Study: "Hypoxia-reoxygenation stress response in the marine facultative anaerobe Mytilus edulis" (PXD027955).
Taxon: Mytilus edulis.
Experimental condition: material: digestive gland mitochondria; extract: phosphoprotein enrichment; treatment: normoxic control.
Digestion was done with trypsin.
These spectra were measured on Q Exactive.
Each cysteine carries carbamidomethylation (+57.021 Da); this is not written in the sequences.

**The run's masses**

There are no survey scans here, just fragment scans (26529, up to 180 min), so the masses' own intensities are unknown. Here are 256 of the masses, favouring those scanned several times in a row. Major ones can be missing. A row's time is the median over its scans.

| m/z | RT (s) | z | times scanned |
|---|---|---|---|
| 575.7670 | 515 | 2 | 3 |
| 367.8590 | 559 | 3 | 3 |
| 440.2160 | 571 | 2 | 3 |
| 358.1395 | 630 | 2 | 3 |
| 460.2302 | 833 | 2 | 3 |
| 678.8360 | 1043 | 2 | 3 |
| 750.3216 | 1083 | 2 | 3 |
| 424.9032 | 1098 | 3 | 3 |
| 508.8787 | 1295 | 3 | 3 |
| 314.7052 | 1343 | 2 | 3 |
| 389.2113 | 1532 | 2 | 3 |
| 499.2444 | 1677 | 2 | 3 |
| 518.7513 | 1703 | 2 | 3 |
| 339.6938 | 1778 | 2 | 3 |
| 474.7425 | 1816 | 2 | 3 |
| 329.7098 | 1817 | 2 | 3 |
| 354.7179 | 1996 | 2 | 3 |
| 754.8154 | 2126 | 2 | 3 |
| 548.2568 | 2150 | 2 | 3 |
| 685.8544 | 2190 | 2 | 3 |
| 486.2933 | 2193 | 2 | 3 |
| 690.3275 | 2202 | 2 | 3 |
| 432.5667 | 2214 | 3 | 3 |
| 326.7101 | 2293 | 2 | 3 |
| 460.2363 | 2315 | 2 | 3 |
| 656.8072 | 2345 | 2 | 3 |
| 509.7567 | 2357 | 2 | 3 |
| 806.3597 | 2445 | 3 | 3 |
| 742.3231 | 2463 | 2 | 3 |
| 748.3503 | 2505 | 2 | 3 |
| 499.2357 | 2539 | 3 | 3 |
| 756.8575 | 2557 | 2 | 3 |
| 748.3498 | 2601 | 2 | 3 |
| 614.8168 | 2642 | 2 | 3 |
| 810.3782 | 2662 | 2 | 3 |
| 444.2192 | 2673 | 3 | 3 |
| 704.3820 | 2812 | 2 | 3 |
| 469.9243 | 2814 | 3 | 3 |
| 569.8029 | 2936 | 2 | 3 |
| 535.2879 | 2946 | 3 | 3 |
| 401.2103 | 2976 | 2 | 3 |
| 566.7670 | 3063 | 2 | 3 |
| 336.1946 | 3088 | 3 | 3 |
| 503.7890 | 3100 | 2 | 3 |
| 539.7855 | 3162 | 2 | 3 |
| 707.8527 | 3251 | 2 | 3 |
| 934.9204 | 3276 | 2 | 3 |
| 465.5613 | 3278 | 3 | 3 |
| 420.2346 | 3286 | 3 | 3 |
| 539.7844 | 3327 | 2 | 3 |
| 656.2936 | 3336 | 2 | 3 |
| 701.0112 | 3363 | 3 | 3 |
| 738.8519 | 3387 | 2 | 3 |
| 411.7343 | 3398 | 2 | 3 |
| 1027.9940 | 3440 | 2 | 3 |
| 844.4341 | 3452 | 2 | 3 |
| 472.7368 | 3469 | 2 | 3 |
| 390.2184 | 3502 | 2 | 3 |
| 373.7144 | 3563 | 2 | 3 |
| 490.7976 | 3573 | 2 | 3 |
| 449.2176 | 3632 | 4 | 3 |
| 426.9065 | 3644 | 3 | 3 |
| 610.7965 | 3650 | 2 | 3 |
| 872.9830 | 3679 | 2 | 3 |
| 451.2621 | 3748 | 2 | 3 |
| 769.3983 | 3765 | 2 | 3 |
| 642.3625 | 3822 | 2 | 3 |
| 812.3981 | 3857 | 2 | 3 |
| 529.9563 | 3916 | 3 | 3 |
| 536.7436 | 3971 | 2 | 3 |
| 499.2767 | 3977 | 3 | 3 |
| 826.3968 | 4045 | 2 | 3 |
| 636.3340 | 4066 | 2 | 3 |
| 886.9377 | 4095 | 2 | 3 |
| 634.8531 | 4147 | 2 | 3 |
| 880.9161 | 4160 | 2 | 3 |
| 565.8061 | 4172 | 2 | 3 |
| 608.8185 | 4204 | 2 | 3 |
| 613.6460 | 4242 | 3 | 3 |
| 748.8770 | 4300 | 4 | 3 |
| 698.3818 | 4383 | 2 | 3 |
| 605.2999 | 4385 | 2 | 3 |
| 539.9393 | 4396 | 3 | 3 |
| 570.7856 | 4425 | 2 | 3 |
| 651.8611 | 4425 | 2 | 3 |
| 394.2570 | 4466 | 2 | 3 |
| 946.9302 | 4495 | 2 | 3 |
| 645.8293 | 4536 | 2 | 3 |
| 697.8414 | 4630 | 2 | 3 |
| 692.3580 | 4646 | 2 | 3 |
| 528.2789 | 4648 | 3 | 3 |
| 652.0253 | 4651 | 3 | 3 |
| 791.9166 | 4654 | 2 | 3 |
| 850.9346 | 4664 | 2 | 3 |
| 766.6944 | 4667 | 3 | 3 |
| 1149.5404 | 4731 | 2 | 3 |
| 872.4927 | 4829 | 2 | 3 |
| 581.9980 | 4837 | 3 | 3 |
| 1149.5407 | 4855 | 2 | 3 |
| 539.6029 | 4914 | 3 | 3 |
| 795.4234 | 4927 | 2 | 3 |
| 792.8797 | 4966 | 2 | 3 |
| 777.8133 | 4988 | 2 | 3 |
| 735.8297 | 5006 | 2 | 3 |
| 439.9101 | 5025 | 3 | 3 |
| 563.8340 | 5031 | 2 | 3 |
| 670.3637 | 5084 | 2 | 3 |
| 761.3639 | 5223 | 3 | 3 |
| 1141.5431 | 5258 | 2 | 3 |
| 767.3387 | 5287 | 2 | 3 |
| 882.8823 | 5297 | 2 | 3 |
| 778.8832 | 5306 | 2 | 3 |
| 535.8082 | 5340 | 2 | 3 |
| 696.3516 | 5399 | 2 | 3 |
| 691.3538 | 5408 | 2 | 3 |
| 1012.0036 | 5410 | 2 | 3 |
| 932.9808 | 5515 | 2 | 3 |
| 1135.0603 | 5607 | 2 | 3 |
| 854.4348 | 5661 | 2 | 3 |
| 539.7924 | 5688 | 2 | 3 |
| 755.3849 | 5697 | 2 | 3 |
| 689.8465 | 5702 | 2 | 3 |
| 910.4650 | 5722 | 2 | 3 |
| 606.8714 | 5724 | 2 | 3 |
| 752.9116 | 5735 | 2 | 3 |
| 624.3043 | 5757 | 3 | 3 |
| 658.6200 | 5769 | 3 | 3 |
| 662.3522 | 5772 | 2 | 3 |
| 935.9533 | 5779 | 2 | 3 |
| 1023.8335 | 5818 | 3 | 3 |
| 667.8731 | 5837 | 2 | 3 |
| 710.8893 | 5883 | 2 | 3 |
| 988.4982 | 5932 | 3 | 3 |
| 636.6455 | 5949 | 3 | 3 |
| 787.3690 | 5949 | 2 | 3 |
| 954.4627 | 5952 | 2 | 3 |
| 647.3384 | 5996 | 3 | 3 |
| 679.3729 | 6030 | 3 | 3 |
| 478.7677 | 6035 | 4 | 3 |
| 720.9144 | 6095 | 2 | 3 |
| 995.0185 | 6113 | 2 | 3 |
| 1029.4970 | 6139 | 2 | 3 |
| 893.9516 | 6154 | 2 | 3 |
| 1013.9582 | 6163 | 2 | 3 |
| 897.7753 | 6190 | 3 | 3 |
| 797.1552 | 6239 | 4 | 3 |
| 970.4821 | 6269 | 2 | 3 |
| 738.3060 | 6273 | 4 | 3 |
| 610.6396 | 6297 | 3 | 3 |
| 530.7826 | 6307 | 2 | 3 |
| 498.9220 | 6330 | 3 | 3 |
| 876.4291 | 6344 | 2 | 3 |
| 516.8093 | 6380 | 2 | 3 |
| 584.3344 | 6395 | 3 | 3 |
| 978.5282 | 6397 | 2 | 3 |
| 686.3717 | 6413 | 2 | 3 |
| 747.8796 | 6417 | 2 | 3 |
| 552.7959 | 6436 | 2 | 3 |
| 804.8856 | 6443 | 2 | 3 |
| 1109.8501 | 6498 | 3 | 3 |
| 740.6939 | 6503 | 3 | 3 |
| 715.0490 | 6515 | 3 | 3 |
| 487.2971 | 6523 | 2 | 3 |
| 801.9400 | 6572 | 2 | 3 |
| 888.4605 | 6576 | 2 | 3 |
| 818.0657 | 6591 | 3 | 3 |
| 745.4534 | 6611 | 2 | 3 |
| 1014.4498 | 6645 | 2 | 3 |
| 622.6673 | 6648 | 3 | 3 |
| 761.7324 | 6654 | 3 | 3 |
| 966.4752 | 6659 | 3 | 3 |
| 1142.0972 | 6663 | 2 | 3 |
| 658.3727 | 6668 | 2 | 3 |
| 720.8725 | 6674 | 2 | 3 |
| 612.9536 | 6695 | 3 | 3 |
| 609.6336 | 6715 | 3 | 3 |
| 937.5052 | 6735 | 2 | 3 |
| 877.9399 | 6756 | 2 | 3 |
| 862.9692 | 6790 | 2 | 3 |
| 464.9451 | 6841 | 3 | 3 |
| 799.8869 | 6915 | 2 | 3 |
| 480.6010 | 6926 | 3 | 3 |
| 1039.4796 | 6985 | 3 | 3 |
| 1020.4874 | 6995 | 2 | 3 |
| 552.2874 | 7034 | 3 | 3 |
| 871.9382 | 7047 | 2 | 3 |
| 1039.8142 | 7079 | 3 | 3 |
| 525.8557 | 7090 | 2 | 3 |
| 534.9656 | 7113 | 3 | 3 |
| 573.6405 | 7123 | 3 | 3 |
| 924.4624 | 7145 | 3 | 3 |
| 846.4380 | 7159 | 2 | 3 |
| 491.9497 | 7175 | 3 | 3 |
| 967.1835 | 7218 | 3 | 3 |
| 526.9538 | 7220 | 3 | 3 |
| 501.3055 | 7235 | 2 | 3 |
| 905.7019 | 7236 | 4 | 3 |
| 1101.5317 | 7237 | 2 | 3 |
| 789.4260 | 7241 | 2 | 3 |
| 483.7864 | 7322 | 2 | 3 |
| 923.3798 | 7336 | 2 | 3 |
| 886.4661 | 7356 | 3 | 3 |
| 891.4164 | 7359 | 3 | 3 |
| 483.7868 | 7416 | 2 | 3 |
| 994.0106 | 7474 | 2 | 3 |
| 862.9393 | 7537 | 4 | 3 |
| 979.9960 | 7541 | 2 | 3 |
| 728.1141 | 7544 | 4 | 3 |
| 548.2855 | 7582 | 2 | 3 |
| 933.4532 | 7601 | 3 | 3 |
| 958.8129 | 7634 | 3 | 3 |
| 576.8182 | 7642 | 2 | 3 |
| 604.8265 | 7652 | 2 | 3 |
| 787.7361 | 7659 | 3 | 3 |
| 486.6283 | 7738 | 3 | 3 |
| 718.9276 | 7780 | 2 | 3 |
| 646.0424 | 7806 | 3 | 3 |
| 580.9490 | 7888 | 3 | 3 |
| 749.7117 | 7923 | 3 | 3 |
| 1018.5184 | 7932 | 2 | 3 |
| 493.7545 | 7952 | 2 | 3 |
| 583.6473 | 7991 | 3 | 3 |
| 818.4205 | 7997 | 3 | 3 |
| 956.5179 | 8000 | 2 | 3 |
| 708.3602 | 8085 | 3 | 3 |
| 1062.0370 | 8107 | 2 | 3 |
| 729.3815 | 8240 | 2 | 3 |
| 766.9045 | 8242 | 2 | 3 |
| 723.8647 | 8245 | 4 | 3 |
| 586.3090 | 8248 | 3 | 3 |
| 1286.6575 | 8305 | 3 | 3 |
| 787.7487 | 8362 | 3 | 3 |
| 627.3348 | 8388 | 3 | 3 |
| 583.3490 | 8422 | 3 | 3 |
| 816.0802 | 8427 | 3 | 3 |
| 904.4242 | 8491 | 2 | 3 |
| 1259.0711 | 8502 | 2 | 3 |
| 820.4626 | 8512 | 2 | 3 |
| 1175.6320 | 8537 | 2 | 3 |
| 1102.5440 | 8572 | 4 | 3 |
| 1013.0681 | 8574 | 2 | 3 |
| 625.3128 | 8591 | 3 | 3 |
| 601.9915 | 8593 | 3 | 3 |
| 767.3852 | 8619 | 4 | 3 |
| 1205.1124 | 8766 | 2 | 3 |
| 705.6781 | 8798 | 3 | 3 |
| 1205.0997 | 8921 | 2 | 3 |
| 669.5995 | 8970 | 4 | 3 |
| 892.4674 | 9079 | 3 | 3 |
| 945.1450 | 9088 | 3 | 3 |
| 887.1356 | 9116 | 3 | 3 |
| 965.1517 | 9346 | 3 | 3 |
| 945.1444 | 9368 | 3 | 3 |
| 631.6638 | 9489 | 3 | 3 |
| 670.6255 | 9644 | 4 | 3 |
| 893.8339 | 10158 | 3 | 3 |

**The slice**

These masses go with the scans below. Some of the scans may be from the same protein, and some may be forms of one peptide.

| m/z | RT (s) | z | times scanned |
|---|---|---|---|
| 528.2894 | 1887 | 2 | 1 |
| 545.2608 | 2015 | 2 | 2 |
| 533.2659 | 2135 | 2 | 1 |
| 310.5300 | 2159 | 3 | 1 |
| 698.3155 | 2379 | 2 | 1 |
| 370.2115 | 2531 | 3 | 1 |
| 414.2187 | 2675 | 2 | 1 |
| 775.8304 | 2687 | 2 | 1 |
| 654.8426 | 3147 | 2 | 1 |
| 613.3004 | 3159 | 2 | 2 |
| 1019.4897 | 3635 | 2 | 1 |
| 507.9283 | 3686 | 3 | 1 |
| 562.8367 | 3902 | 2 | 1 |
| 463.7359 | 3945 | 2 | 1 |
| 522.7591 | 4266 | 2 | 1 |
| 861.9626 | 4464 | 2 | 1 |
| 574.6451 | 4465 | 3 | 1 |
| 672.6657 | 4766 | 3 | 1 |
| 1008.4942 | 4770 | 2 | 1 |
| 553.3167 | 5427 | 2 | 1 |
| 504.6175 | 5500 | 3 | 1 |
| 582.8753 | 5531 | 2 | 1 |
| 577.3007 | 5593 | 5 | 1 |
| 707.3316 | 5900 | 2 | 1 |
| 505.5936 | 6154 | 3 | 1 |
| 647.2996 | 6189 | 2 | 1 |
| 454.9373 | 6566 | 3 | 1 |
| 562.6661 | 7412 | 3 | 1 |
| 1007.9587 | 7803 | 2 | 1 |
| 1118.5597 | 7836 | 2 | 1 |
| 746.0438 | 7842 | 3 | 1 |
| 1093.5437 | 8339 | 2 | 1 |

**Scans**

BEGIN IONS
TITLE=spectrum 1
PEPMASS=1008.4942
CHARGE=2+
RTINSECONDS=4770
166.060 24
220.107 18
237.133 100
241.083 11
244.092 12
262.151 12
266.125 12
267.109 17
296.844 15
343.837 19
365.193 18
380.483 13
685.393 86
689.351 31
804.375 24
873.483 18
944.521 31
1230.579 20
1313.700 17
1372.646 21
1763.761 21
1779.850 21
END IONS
Fragment assignments:
237.133: b2
689.351: y5
944.521: y8
1779.850: y15
873.483: y7
365.193: b3
Sequences that fit:
1. VHQDEFNTTAALHELYK - 0.90

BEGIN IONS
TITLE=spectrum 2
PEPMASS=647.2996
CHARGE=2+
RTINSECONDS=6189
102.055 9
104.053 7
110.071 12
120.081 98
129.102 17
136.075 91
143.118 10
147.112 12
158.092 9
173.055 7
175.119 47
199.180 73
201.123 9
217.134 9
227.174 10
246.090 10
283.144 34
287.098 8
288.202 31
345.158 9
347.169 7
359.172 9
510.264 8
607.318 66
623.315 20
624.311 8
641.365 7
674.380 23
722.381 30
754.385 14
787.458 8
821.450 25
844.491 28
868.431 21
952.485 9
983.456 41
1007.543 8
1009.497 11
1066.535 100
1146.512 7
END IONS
Fragment assignments:
120.081: imm(F)
136.075: imm(Y)
607.318: y5
175.119: y1
983.456: y8
283.144: a2
868.431: y7
754.385: y6
359.172: internal-NFP
158.092: y1-NH3
510.264: y4
1146.512: y9
Sequences that fit:
1. FYDNFPFSTR - 0.99
Looks chimeric with: DGNYGISIADLR/2 at m/z 647.33, with b2 173.055, b3 287.098, y2 288.202, y6 674.380, y8 844.491, y9 1007.543

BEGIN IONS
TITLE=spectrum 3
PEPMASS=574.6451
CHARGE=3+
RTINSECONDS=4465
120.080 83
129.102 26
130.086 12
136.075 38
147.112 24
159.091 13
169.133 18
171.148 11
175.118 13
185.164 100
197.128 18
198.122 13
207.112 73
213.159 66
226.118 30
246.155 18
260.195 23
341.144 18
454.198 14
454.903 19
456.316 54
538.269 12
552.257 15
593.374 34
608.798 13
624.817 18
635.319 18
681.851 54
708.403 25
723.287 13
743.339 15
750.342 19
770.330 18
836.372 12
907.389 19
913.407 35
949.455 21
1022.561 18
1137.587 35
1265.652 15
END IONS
Fragment assignments:
185.164: a2
120.080: imm(F)
213.159: b2
681.851: y12++
456.316: y4
1137.587: y10
593.374: y5
226.118: internal-PQ
129.102: y1-H2O
708.403: y6
147.112: y1
260.195: y2
454.903: y12+++
624.817: y11-NH3++
341.144: internal-PQD
197.128: internal-PV
169.133: internal-PV-CO
1022.561: y9
1265.652: y11
198.122: internal-PQ-CO
130.086: y1-NH3
Sequences that fit:
1. VLFPQDNTVDHPVIK - 0.99

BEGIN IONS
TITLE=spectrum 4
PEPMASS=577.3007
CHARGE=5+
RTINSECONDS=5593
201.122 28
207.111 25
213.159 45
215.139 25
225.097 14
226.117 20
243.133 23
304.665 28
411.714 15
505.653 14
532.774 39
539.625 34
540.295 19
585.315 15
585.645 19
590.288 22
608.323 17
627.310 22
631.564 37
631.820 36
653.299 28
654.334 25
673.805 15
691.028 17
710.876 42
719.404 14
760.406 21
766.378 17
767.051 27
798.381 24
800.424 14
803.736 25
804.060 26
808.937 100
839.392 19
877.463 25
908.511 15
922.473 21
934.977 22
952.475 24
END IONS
Fragment assignments:
808.937: y13++
213.159: b2
710.876: y11++
532.774: y8++
539.625: y13+++
201.122: internal-TV
304.665: y4++
215.139: internal-LE-CO
654.334: y10++
877.463: y14++
243.133: internal-LE
590.288: y9++
934.977: y15++
760.406: y12++
226.117: internal-PQ
585.645: y14+++ isotope
608.323: y4
411.714: y6++
585.315: y14+++
800.424: y13-NH3++
Sequences that fit:
1. VLFPQDNTVDHPVIKDLEVDYNRR - 0.90

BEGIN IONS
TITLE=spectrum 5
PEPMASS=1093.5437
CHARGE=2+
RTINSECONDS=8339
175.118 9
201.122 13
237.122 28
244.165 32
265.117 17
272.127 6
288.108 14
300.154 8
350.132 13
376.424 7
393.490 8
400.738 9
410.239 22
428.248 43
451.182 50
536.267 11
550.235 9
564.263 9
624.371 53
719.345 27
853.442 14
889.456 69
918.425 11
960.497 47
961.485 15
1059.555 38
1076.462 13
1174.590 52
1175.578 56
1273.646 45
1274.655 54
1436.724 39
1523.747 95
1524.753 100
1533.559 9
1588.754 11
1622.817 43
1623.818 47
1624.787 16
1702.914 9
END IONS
Fragment assignments:
1524.753: y14 isotope
1523.747: y14
889.456: y8
1274.655: y12 isotope
1174.590: y11
451.182: b4
960.497: y9
1623.818: y15 isotope
1273.646: y12
1622.817: y15
1436.724: y13
1059.555: y10
237.122: a2
719.345: y6
265.117: b2
961.485: y18++
350.132: internal-YAD
201.122: internal-IS
536.267: a5
564.263: b5
175.118: y1
300.154: internal-ADI
Sequences that fit:
1. TYADIVSYVDVAGISCSPLR - 0.99

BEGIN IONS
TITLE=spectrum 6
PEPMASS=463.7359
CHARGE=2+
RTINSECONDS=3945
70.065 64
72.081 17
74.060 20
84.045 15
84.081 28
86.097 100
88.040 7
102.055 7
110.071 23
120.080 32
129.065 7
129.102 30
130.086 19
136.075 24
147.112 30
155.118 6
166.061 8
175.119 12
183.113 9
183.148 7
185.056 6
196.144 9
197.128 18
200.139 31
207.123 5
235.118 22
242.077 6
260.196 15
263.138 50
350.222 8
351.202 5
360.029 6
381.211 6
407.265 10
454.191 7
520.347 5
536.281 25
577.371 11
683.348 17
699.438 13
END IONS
Fragment assignments:
86.097: imm(L/I)
120.080: imm(F)
147.112: y1
129.102: y1-H2O
84.081: imm(K-NH3)
130.086: y1-NH3
260.196: y2
577.371: y5
407.265: y3
88.040: imm(D)
381.211: y7-H2O++
520.347: y4
Sequences that fit:
1. M(+15.99)SDGLFLK - 0.99

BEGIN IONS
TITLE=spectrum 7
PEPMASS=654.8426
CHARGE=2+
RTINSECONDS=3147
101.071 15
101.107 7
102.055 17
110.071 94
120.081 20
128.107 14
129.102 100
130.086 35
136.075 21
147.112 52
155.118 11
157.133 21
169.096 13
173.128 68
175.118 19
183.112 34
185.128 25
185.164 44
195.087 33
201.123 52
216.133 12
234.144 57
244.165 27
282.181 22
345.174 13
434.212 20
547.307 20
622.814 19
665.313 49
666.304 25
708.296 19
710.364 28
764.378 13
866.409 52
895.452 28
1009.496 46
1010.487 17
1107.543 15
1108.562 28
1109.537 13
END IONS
Fragment assignments:
129.102: y1-H2O
173.128: a2
234.144: y2
201.123: b2
147.112: y1
1009.496: y9
130.086: y1-NH3
183.112: b2-H2O
895.452: y8
710.364: y6
1108.562: y10
185.128: internal-LA
282.181: b3-H2O
136.075: imm(Y)
157.133: internal-LA-CO
547.307: y5
102.055: imm(E)
101.071: imm(Q)
345.174: y3-H2O
216.133: y2-H2O
101.107: imm(K)
Sequences that fit:
1. VTVNGQYLAESK - 0.99

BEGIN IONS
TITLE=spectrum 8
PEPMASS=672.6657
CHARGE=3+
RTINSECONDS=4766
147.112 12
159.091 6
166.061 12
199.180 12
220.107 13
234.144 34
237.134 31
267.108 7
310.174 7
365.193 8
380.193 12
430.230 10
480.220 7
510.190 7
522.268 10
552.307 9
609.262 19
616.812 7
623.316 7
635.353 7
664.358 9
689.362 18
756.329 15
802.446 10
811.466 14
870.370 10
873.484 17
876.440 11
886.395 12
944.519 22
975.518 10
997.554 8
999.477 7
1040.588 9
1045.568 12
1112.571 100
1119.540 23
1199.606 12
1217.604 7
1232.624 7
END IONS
Same neutral mass as scan 1, in a different charge state and at about the same time. Shared peaks include scan 1's b2, b3, y5, y7 and y8.
Fragment assignments:
237.134: b2
944.519: y8
609.262: b5
689.362: y5
873.484: y7
756.329: b6
147.112: y1
380.193: internal-LHE
1045.568: y9
802.446: y6
870.370: b7
552.307: y4
365.193: b3
310.174: y2
480.220: b4
510.190: internal-HQDE
Sequences that fit:
1. VHQDEFNTTAALHELYK - 0.99

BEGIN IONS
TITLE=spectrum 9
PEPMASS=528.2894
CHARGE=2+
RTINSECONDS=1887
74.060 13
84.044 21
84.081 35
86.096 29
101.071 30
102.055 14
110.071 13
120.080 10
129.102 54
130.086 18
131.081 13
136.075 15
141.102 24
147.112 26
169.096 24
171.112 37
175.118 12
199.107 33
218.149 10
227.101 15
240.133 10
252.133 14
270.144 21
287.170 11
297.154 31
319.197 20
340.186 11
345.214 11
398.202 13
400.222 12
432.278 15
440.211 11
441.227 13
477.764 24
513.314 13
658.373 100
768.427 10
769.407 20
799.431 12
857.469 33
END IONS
Fragment assignments:
658.373: y6
129.102: y1-H2O
171.112: a2
84.081: imm(K-NH3)
857.469: y8
199.107: b2
297.154: internal-PAQ
101.071: imm(Q)
86.096: imm(L/I)
147.112: y1
141.102: internal-PA-CO
477.764: y9++
169.096: internal-PA
84.044: imm(E-H2O)
270.144: b3
769.407: y7-NH3
319.197: y3
130.086: y1-NH3
227.101: internal-PE
432.278: y4
252.133: b3-H2O
102.055: imm(E)
74.060: a1
398.202: b4
340.186: internal-PEL
768.427: y7-H2O
218.149: y2
Sequences that fit:
1. TPAQPELTAK - 0.99

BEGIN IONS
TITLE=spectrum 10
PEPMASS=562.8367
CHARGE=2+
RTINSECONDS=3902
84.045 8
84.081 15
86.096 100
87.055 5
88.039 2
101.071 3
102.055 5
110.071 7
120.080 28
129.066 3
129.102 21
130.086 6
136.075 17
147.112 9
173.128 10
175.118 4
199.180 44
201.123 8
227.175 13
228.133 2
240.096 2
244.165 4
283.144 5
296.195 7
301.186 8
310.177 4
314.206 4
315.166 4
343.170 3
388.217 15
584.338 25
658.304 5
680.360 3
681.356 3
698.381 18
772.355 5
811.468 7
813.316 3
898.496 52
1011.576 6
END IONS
Fragment assignments:
86.096: imm(L/I)
898.496: y9
199.180: a2
584.338: y6
129.102: y1-H2O
698.381: y7
84.081: imm(K-NH3)
388.217: y4
227.175: b2
173.128: internal-IS-CO
147.112: y1
301.186: y3
201.123: internal-IS
296.195: b3-H2O
811.468: y8
130.086: y1-NH3
1011.576: y10
87.055: imm(N)
244.165: y2
315.166: internal-SIN
314.206: b3
681.356: y7-NH3
228.133: internal-IN
Sequences that fit:
1. IISINPVSGPK - 0.99

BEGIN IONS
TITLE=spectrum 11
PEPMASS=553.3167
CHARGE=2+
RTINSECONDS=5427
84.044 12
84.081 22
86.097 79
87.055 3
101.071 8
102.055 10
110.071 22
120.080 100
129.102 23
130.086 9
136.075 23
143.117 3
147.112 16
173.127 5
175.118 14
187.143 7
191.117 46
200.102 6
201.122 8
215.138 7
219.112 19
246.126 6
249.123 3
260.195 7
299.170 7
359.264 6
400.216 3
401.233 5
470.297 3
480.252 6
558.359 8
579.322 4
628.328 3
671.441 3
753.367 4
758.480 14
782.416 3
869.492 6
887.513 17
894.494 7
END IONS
Fragment assignments:
120.080: imm(F)
86.097: imm(L/I)
191.117: a2
129.102: y1-H2O
84.081: imm(K-NH3)
219.112: b2
887.513: y8
147.112: y1
758.480: y7
84.044: imm(E-H2O)
102.055: imm(E)
130.086: y1-NH3
201.122: internal-SL
101.071: imm(Q)
558.359: y5
260.195: y2
299.170: internal-AQV
359.264: y3
200.102: internal-AQ
173.127: internal-SL-CO
671.441: y6
400.216: internal-SLAQ
470.297: y4-NH3
Sequences that fit:
1. AFESLAQVIK - 0.99

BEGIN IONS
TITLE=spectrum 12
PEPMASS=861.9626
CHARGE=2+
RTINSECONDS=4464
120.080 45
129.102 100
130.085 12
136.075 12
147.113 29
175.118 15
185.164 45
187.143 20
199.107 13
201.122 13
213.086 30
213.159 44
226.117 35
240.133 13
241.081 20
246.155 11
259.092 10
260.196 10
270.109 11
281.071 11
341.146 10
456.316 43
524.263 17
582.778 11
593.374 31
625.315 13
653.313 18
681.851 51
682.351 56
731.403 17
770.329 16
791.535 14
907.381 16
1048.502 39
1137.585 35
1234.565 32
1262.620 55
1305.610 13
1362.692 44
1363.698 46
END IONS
Fragment assignments:
129.102: y1-H2O
682.351: b6-H2O
681.851: y12++
1363.698: y12 isotope
185.164: a2
120.080: imm(F)
213.159: b2
1362.692: y12
456.316: y4
226.117: internal-PQ
1137.585: y10
593.374: y5
147.113: y1
201.122: internal-TV
130.085: y1-NH3
341.146: internal-PQD
260.196: y2
Sequences that fit:
1. VLFPQDNTVDHPVIK via the M+1 peak - 0.99

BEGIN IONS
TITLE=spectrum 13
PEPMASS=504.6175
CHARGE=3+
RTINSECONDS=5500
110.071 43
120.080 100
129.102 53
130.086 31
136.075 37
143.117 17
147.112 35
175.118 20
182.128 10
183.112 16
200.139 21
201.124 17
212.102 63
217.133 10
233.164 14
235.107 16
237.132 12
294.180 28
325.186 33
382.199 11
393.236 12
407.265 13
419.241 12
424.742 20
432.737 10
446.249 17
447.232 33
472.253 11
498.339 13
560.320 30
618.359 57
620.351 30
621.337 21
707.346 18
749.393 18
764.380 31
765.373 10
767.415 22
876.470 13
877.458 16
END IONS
Fragment assignments:
120.080: imm(F)
212.102: internal-PN
618.359: y5
129.102: y1-H2O
110.071: imm(H)
147.112: y1
325.186: internal-IPN
447.232: b4-NH3
764.380: b7-NH3
130.086: y1-NH3
560.320: b5-NH3
294.180: y2
200.139: a2
707.346: b6-NH3
446.249: b4-H2O
877.458: b8-NH3
876.470: b8-H2O
407.265: y3
237.132: internal-VH
382.199: b7-H2O++
472.253: internal-PNIF
Sequences that fit:
1. QVVHLM(+15.99)GIPNIFK - 0.90

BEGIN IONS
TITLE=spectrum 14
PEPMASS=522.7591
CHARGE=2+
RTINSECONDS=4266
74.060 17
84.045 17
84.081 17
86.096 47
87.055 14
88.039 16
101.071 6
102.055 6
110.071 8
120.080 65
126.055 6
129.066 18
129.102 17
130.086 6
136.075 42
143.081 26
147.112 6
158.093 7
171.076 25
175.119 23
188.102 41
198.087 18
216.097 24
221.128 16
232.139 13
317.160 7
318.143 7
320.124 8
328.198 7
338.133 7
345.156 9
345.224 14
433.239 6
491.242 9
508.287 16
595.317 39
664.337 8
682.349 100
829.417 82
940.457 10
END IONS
Fragment assignments:
682.349: y5
829.417: y6
120.080: imm(F)
136.075: imm(Y)
188.102: a2
595.317: y4
216.097: b2
175.119: y1
198.087: b2-H2O
84.081: imm(K-NH3)
74.060: imm(T)
84.045: imm(E-H2O)
87.055: a1
345.156: b3-H2O
664.337: y5-H2O
158.093: y1-NH3
102.055: imm(E)
Sequences that fit:
1. NTFSKYER - 0.98

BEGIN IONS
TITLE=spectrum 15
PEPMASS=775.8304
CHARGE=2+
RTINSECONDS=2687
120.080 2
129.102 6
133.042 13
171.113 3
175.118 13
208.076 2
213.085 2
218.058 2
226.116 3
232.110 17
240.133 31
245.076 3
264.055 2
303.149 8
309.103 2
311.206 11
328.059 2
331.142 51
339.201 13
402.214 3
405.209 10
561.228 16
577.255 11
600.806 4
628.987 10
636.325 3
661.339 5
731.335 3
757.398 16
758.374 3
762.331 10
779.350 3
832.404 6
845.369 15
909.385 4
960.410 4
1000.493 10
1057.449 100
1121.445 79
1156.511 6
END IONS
Fragment assignments:
1057.449: y10-CH4SO
1121.445: y10
331.142: b3
561.228: y10++
845.369: y8-CH4SO
133.042: imm(C(cam))
175.118: y1
577.255: y5
405.209: y3
762.331: y7
303.149: a3
1156.511: y11-CH4SO
171.113: b2
213.085: internal-PD
218.058: internal-GC
Sequences that fit:
1. IGCVPDM(+15.99)NAGDTER - 0.99

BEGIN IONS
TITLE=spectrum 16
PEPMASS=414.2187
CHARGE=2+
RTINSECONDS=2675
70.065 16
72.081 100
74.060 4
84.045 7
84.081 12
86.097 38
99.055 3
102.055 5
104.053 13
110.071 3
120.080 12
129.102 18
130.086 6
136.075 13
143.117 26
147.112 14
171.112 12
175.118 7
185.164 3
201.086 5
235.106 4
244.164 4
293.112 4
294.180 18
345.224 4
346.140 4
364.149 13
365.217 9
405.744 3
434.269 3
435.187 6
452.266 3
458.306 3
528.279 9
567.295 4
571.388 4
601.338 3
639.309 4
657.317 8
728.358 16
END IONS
Fragment assignments:
72.081: imm(V)
143.117: a2
294.180: y2
129.102: y1-H2O
728.358: y6
147.112: y1
364.149: internal-AEY
136.075: imm(Y)
171.112: b2
84.081: imm(K-NH3)
120.080: imm(F)
365.217: y3
528.279: y4
657.317: y5
84.045: imm(E-H2O)
130.086: y1-NH3
435.187: internal-AEYA
102.055: imm(E)
201.086: internal-AE
293.112: internal-EY
346.140: internal-AEY-H2O
639.309: y5-H2O
235.106: internal-YA
Sequences that fit:
1. VAEYAFK - 0.99

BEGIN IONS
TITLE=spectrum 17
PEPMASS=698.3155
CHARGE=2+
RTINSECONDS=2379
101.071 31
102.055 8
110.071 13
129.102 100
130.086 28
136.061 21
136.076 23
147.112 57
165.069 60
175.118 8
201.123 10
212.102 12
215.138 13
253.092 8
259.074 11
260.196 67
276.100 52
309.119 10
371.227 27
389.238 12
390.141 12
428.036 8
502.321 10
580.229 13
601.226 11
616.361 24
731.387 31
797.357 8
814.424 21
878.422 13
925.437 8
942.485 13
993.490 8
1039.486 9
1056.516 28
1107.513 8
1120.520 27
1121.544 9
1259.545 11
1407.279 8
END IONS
Fragment assignments:
129.102: y1-H2O
260.196: y2
147.112: y1
276.100: b2
101.071: imm(Q)
731.387: y6
130.086: y1-NH3
1120.520: y9
371.227: y3-H2O
616.361: y5
814.424: y7-CH4SO
942.485: y8-CH4SO
878.422: y7
389.238: y3
212.102: b2-CH4SO
390.141: b3
259.074: b2-NH3
502.321: y4
102.055: imm(E)
Sequences that fit:
1. M(+15.99)QNQM(+15.99)DNLELK - 0.99

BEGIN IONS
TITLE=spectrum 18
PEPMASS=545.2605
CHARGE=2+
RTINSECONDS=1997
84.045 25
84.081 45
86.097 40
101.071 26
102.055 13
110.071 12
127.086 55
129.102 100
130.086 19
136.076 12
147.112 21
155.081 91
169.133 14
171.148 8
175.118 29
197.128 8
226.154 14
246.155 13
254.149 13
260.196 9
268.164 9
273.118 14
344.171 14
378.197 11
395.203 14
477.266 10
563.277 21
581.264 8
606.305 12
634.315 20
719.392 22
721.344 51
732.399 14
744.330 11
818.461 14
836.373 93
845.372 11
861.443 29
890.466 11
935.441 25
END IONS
Fragment assignments:
836.373: y8
155.081: b2
127.086: a2
721.344: y7
175.118: y1
935.441: y9
84.045: imm(E-H2O)
563.277: y5
634.315: y6
169.133: internal-PV-CO
226.154: a3
102.055: imm(E)
246.155: y2
254.149: b3
197.128: internal-PV
Sequences that fit:
1. GPVDSATSEAR - 0.99
Looks chimeric with: SGQVLEVSGSK/2 at m/z 545.79, with y1 147.112, b3 273.118, y4 378.197, y5 477.266, y6 606.305, y7 719.392, y8 818.461

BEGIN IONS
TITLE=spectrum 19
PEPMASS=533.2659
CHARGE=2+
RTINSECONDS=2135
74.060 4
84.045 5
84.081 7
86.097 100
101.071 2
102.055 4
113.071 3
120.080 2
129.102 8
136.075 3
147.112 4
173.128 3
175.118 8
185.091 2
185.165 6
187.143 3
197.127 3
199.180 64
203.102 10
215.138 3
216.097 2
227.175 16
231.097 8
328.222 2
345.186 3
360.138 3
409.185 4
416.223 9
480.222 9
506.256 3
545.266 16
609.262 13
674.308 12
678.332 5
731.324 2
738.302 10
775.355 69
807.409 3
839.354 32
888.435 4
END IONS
Fragment assignments:
86.097: imm(L/I)
775.355: y7-CH4SO
199.180: a2
839.354: y7
227.175: b2
545.266: y5-CH4SO
609.262: y5
674.308: y6-CH4SO
203.102: internal-TE-CO
738.302: y6
416.223: y4-CH4SO
480.222: y4
175.118: y1
231.097: internal-TE
84.045: imm(E-H2O)
74.060: imm(T)
409.185: y3
102.055: imm(E)
888.435: y8-CH4SO
215.138: internal-IT
187.143: internal-IT-CO
345.186: y3-CH4SO
197.127: internal-IT-H2O
360.138: internal-TEE
328.222: b3
Sequences that fit:
1. LITEEASM(+15.99)R - 0.99

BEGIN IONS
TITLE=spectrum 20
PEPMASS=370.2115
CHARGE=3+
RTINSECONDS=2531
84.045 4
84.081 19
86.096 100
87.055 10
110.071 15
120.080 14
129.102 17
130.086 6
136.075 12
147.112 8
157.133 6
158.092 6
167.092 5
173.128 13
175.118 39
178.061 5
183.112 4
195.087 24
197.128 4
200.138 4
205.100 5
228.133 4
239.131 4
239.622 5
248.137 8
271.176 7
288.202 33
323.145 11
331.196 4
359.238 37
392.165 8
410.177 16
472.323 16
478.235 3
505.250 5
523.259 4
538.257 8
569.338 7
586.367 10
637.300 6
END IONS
Fragment assignments:
86.096: imm(L/I)
175.118: y1
359.238: y3
288.202: y2
195.087: b2
472.323: y4
410.177: b4
110.071: imm(H)
323.145: b3
586.367: y5
87.055: imm(N)
392.165: b4-H2O
569.338: y5-NH3
271.176: y2-NH3
158.092: y1-NH3
637.300: b6
167.092: a2
505.250: b5-H2O
84.045: imm(Q-NH3)
200.138: internal-LN-CO
523.259: b5
228.133: internal-LN
Sequences that fit:
1. GHQSLNLALR - 0.99

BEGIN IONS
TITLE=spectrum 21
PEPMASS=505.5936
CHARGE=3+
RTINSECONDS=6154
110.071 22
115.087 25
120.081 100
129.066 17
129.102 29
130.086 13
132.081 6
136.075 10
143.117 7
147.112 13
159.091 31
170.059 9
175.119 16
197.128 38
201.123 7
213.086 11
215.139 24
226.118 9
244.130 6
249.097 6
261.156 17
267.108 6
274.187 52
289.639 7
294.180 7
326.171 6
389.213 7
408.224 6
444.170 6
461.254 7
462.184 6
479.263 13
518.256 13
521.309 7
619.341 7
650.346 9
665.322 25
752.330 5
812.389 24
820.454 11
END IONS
Fragment assignments:
120.081: imm(F)
159.091: imm(W)
129.102: y1-H2O
215.139: a2
110.071: imm(H)
261.156: y2
147.112: y1
479.263: y8++
130.086: y1-NH3
820.454: y7
650.346: y5
521.309: y4
249.097: internal-EH-H2O
408.224: y3
267.108: internal-EH
244.130: y2-NH3
752.330: b6
Sequences that fit:
1. EIWEHGIELFNK - 0.99

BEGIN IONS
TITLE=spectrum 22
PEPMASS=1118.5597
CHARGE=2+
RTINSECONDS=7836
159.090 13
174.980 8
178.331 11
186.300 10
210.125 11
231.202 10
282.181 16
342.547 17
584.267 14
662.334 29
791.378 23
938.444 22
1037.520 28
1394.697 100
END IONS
Fragment assignments:
1394.697: y12
662.334: y6
1037.520: y9
791.378: y7
938.444: y8
282.181: b3-H2O
Sequences that fit:
1. VSLENGGNAPFIVFETADIDK - 0.90

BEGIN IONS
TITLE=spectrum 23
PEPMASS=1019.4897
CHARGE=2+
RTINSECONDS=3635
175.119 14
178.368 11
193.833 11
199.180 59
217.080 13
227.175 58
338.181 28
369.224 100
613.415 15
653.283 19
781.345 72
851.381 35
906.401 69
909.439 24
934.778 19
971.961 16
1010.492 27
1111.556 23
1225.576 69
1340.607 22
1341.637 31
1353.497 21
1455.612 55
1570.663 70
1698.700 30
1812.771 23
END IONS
Fragment assignments:
781.345: y6
1570.663: y13
1225.576: y10
906.401: y15++
199.180: a2
227.175: b2
1455.612: y12
1698.700: y14
338.181: y2
1010.492: y8
909.439: y7
1340.607: y11
653.283: y5
175.119: y1
Sequences that fit:
1. LILQDDDNTTKQEGEYR - 0.99

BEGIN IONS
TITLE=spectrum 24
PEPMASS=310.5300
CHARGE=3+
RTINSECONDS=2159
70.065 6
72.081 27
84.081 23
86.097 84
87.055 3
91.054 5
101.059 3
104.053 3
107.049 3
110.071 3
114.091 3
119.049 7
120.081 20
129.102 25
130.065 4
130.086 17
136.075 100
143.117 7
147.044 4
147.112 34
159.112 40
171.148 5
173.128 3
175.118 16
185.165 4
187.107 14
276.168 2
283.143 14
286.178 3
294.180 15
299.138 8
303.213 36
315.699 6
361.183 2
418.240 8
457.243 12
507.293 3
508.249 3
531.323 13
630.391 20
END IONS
Fragment assignments:
86.097: imm(L/I)
303.213: y2
72.081: imm(V)
84.081: imm(K-NH3)
630.391: y5
175.118: y1
531.323: y4
418.240: y3
315.699: y5++
286.178: internal-SVV
173.128: a2
Sequences that fit:
1. LSVVIDKR - 0.99

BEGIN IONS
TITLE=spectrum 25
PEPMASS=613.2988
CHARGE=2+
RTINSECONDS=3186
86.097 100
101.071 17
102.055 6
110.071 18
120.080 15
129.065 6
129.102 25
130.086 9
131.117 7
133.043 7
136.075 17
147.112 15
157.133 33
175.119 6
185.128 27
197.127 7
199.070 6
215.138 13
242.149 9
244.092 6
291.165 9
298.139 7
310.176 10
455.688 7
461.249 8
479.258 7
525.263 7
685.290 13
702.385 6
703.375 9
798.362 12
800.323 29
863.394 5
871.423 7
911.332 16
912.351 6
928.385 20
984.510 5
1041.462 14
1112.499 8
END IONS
Fragment assignments:
86.097: imm(L/I)
157.133: a2
800.323: y6
185.128: b2
129.102: y1-H2O
928.385: y7
101.071: imm(Q)
136.075: imm(Y)
147.112: y1
1041.462: y8
685.290: y5
310.176: y2
242.149: internal-LQ
130.086: y1-NH3
1112.499: y9
455.688: y7-H2O++
133.043: imm(C(cam))
525.263: y4
244.092: internal-QD
Sequences that fit:
1. LALQDCSQYK - 0.99

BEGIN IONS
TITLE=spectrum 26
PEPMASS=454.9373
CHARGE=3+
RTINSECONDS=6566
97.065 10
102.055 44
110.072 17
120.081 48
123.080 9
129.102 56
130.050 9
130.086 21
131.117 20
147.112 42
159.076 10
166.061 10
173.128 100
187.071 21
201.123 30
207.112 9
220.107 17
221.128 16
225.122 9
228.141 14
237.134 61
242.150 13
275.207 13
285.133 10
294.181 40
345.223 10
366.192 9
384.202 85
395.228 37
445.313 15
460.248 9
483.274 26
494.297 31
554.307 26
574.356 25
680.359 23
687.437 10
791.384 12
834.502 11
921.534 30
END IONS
Fragment assignments:
173.128: a2
129.102: y1-H2O
120.081: imm(F)
102.055: imm(E)
147.112: y1
201.123: b2
921.534: y8
574.356: y5
130.086: y1-NH3
445.313: y4
275.207: y2
834.502: y7
687.437: y6
Sequences that fit:
1. SLLQSFIEGIKK - 0.99

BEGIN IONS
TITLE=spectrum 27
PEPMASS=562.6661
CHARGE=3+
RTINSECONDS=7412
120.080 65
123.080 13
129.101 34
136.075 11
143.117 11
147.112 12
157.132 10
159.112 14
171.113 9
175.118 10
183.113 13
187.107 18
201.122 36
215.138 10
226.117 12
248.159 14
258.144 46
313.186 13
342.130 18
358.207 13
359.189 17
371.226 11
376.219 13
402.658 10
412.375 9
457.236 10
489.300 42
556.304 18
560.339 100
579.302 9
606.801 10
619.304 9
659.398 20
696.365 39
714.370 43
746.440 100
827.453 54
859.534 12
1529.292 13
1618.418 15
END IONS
Fragment assignments:
560.339: y5
746.440: y7
827.453: b8
258.144: internal-VAS
714.370: b7
489.300: y4
696.365: b7-H2O
201.122: internal-SL
129.101: y1-H2O
659.398: y6
556.304: b5
187.107: internal-SV
359.189: y3-NH3
248.159: y2
159.112: internal-SV-CO
183.113: internal-SL-H2O
376.219: y3
358.207: y3-H2O
313.186: internal-VNV
859.534: y8
147.112: y1
226.117: b2-H2O
371.226: internal-VASL
143.117: internal-VA-CO
457.236: b4
171.113: internal-VA
Sequences that fit:
1. DKVNVASLISVALQTK - 0.99

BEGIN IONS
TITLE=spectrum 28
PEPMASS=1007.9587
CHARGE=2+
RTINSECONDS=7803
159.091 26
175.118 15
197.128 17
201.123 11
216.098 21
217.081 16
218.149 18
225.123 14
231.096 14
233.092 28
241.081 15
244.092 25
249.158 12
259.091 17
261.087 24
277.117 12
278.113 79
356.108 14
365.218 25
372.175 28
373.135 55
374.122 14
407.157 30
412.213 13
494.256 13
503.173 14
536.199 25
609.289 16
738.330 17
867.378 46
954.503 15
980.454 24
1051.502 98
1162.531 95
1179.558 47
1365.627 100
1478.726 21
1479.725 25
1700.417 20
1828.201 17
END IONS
Fragment assignments:
1365.627: y11
1051.502: y9
1162.531: y10-NH3
278.113: b2
373.135: internal-NEE
1179.558: y10
867.378: y7
407.157: b3
372.175: internal-EEL
159.091: imm(W)
1479.725: y12 isotope
365.218: y3
244.092: internal-NE
536.199: b4
980.454: y8
261.087: b2-NH3
1478.726: y12
216.098: internal-NE-CO
218.149: y2
738.330: y6
259.091: internal-EE
609.289: y5
241.081: internal-EE-H2O
374.122: internal-EED
231.096: internal-EE-CO
356.108: internal-EED-H2O
494.256: y4
277.117: internal-EF
201.123: y2-NH3
Sequences that fit:
1. YNEELWQALEEDEFAK via the M+1 peak - 0.99

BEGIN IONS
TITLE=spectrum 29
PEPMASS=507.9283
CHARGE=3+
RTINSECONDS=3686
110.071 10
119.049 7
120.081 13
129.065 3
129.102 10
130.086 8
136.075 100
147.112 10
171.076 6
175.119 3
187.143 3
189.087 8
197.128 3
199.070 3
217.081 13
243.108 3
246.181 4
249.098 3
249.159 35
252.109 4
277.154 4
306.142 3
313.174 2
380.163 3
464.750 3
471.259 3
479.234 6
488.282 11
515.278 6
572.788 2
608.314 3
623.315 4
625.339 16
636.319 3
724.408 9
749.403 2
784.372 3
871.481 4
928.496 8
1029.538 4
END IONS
Fragment assignments:
136.075: imm(Y)
249.159: a2
625.339: y5
217.081: internal-TD
120.081: imm(F)
488.282: y4
129.102: y1-H2O
110.071: imm(H)
147.112: y1
724.408: y6
928.496: y8
130.086: y1-NH3
189.087: internal-TD-CO
515.278: y9++
479.234: internal-VHNQ
277.154: b2
1029.538: y9
252.109: internal-HN
246.181: y2
623.315: y11++
871.481: y7
243.108: internal-NQ
464.750: y8++
471.259: y4-NH3
608.314: y5-NH3
306.142: internal-TGF
199.070: internal-TD-H2O
313.174: y5++
572.788: y10++
Sequences that fit:
1. YLTDTGFVHNQVK - 0.99

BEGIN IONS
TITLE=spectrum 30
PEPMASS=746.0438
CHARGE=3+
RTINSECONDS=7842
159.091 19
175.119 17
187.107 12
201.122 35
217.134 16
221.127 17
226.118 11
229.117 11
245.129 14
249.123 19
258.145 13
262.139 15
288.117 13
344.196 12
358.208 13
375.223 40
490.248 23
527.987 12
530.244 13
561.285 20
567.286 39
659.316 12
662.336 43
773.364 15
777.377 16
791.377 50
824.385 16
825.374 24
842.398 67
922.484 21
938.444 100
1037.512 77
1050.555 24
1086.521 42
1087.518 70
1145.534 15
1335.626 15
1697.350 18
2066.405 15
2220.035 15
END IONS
The same neutral mass as scan 22, in a different charge state and at about the same time. Recurring here: that scan's y6, y7, y8 and y9.
Fragment assignments:
938.444: y8
1037.512: y9
842.398: b9
791.377: y7
662.336: y6
1086.521: b11
375.223: y3
567.286: y10-NH3++
201.122: internal-SL
825.374: b9-NH3
490.248: y4
561.285: y5
217.134: internal-PF-CO
824.385: b9-H2O
773.364: y7-H2O
262.139: y2
245.129: internal-PF
288.117: internal-TAD
187.107: b2
229.117: internal-DI
Sequences that fit:
1. VSLENGGNAPFIVFETADIDK - 0.99

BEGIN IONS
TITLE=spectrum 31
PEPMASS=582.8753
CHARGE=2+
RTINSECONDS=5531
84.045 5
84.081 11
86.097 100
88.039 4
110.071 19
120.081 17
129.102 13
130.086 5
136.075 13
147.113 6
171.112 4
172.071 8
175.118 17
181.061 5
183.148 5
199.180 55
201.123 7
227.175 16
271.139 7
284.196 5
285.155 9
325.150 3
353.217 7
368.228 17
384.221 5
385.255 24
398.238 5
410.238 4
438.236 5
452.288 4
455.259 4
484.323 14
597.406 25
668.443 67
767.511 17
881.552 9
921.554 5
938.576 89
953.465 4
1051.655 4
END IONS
Fragment assignments:
86.097: imm(L/I)
938.576: y9
668.443: y6
199.180: a2
597.406: y5
385.255: y3
767.511: y7
175.118: y1
368.228: y3-NH3
227.175: b2
484.323: y4
881.552: y8
285.155: internal-IGN
172.071: internal-GN
271.139: internal-GNV
284.196: b3
384.221: internal-IGNV
921.554: y9-NH3
398.238: b4
171.112: internal-IG
1051.655: y10
Sequences that fit:
1. LIGNVALVPLR - 0.99

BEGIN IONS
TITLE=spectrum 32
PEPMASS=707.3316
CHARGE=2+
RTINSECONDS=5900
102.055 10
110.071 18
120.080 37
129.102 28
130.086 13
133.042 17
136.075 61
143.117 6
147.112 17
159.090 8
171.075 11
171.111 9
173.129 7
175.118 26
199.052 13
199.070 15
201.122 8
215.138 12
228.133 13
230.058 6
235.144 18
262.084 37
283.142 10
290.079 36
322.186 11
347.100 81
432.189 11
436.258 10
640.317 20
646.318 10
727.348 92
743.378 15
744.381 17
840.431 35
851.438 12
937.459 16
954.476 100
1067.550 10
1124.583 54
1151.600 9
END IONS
Fragment assignments:
954.476: y8
727.348: y6
347.100: b3
1124.583: y10
262.084: a2
120.080: imm(F)
290.079: b2
840.431: y7
175.118: y1
640.317: y5
133.042: a1
228.133: internal-IN
322.186: y2
102.055: imm(E)
1067.550: y9
171.111: internal-GI
201.122: internal-IS
173.129: internal-IS-CO
143.117: internal-GI-CO
Sequences that fit:
1. CEGINISGNFFR - 0.99

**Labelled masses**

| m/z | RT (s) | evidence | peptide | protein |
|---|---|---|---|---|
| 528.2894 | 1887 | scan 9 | TPAQPELTAK | Alkylglycerone-phosphate synthase (A0A8S3TNK3) |
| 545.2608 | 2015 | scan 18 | GPVDSATSEAR | PLXNA (A0A8S3PQ76) |
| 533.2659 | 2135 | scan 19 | LITEEASM(+15.99)R | isocitrate dehydrogenase (NAD(+)) (A0A8S3TZL8) |
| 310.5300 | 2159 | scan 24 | LSVVIDKR | PLXNA (A0A8S3PQ76) |
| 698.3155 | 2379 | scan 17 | M(+15.99)QNQM(+15.99)DNLELK | PLXNA (A0A8S3PQ76) |
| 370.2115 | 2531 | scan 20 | GHQSLNLALR | isocitrate dehydrogenase (NAD(+)) (A0A8S3TZL8) |
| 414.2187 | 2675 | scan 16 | VAEYAFK | isocitrate dehydrogenase (NAD(+)) (A0A8S3TZL8) |
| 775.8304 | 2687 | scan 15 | IGCVPDM(+15.99)NAGDTER | Succinate-semialdehyde dehydrogenase (A0A8S3VKT0) |
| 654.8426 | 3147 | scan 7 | VTVNGQYLAESK | PLXNA (A0A8S3PQ76) |
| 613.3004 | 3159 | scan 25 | LALQDCSQYK | PLXNA (A0A8S3PQ76) |
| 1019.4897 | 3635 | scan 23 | LILQDDDNTTKQEGEYR | PLXNA (A0A8S3PQ76) |
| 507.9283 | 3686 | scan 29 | YLTDTGFVHNQVK | PLXNA (A0A8S3PQ76) |
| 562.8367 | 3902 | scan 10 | IISINPVSGPK | PLXNA (A0A8S3PQ76) |
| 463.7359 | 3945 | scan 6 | M(+15.99)SDGLFLK | isocitrate dehydrogenase (NAD(+)) (A0A8S3TZL8) |
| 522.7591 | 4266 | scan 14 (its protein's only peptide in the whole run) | NTFSKYER | G-protein coupled receptors family 1 profile domain-containing protein (A0A8S3U303) (rests on one peptide) |
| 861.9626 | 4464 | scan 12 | VLFPQDNTVDHPVIK via the M+1 peak | PLXNA (A0A8S3PQ76) |
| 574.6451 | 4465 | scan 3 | VLFPQDNTVDHPVIK | PLXNA (A0A8S3PQ76) |
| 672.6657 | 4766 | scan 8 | VHQDEFNTTAALHELYK | PLXNA (A0A8S3PQ76) |
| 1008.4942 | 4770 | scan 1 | VHQDEFNTTAALHELYK | PLXNA (A0A8S3PQ76) |
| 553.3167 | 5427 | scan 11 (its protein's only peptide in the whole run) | AFESLAQVIK | AADAT (A0A8S3Q9F6) (rests on one peptide) |
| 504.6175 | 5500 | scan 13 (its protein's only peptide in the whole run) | QVVHLM(+15.99)GIPNIFK | PH domain-containing protein (A0A8S3UU70) (rests on one peptide) |
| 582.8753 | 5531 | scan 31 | LIGNVALVPLR | Actin-related protein 2/3 complex subunit 3 (A0A8S3U2H8) |
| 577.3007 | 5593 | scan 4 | VLFPQDNTVDHPVIKDLEVDYNRR | PLXNA (A0A8S3PQ76) |
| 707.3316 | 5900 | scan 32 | CEGINISGNFFR | RpL13A |
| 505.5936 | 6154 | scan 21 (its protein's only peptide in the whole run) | EIWEHGIELFNK | ARFGEF (A0A8S3SCJ6) (rests on one peptide) |
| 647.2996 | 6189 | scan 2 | FYDNFPFSTR | PLXNA (A0A8S3PQ76) |
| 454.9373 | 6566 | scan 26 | SLLQSFIEGIKK | Alkylglycerone-phosphate synthase (A0A8S3TNK3) |
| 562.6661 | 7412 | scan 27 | DKVNVASLISVALQTK | PLXNA (A0A8S3PQ76) |
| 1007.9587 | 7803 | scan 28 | YNEELWQALEEDEFAK via the M+1 peak | PLXNA (A0A8S3PQ76) |
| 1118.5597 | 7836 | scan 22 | VSLENGGNAPFIVFETADIDK | Succinate-semialdehyde dehydrogenase (A0A8S3VKT0) |
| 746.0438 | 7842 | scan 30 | VSLENGGNAPFIVFETADIDK | Succinate-semialdehyde dehydrogenase (A0A8S3VKT0) |
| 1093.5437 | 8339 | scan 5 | TYADIVSYVDVAGISCSPLR | PLXNA (A0A8S3PQ76) |

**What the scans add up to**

- Scans 1, 2, 3, 4, 5, 7, 8, 10, 12, 17, 18, 23, 24, 25, 27, 28 and 29: 15 peptides of PLXNA (MEDL_1020, A0A8S3PQ76). These scans cover residues 18-27, 193-200, 428-438, 454-473, 501-512, 742-754, 855-865, 906-929, 966-981, 1056-1066, 1154-1170, 1211-1220, 1435-1451 and 1456-1471 of its 1513 residues.
- Scans 6, 16, 19 and 20: 4 peptides of isocitrate dehydrogenase (NAD(+)) (MEDL_51462, A0A8S3TZL8). These scans cover residues 107-116, 171-186 and 208-215 of its 287 residues.
- Scans 9 and 26: 2 peptides of Alkylglycerone-phosphate synthase (MEDL_44639, A0A8S3TNK3). These scans cover residues 104-113 and 398-409 of its 626 residues.
- Scans 15, 22 and 30: 2 peptides of Succinate-semialdehyde dehydrogenase (MEDL_68532, A0A8S3VKT0). These scans cover residues 72-85 and 288-308 of its 519 residues.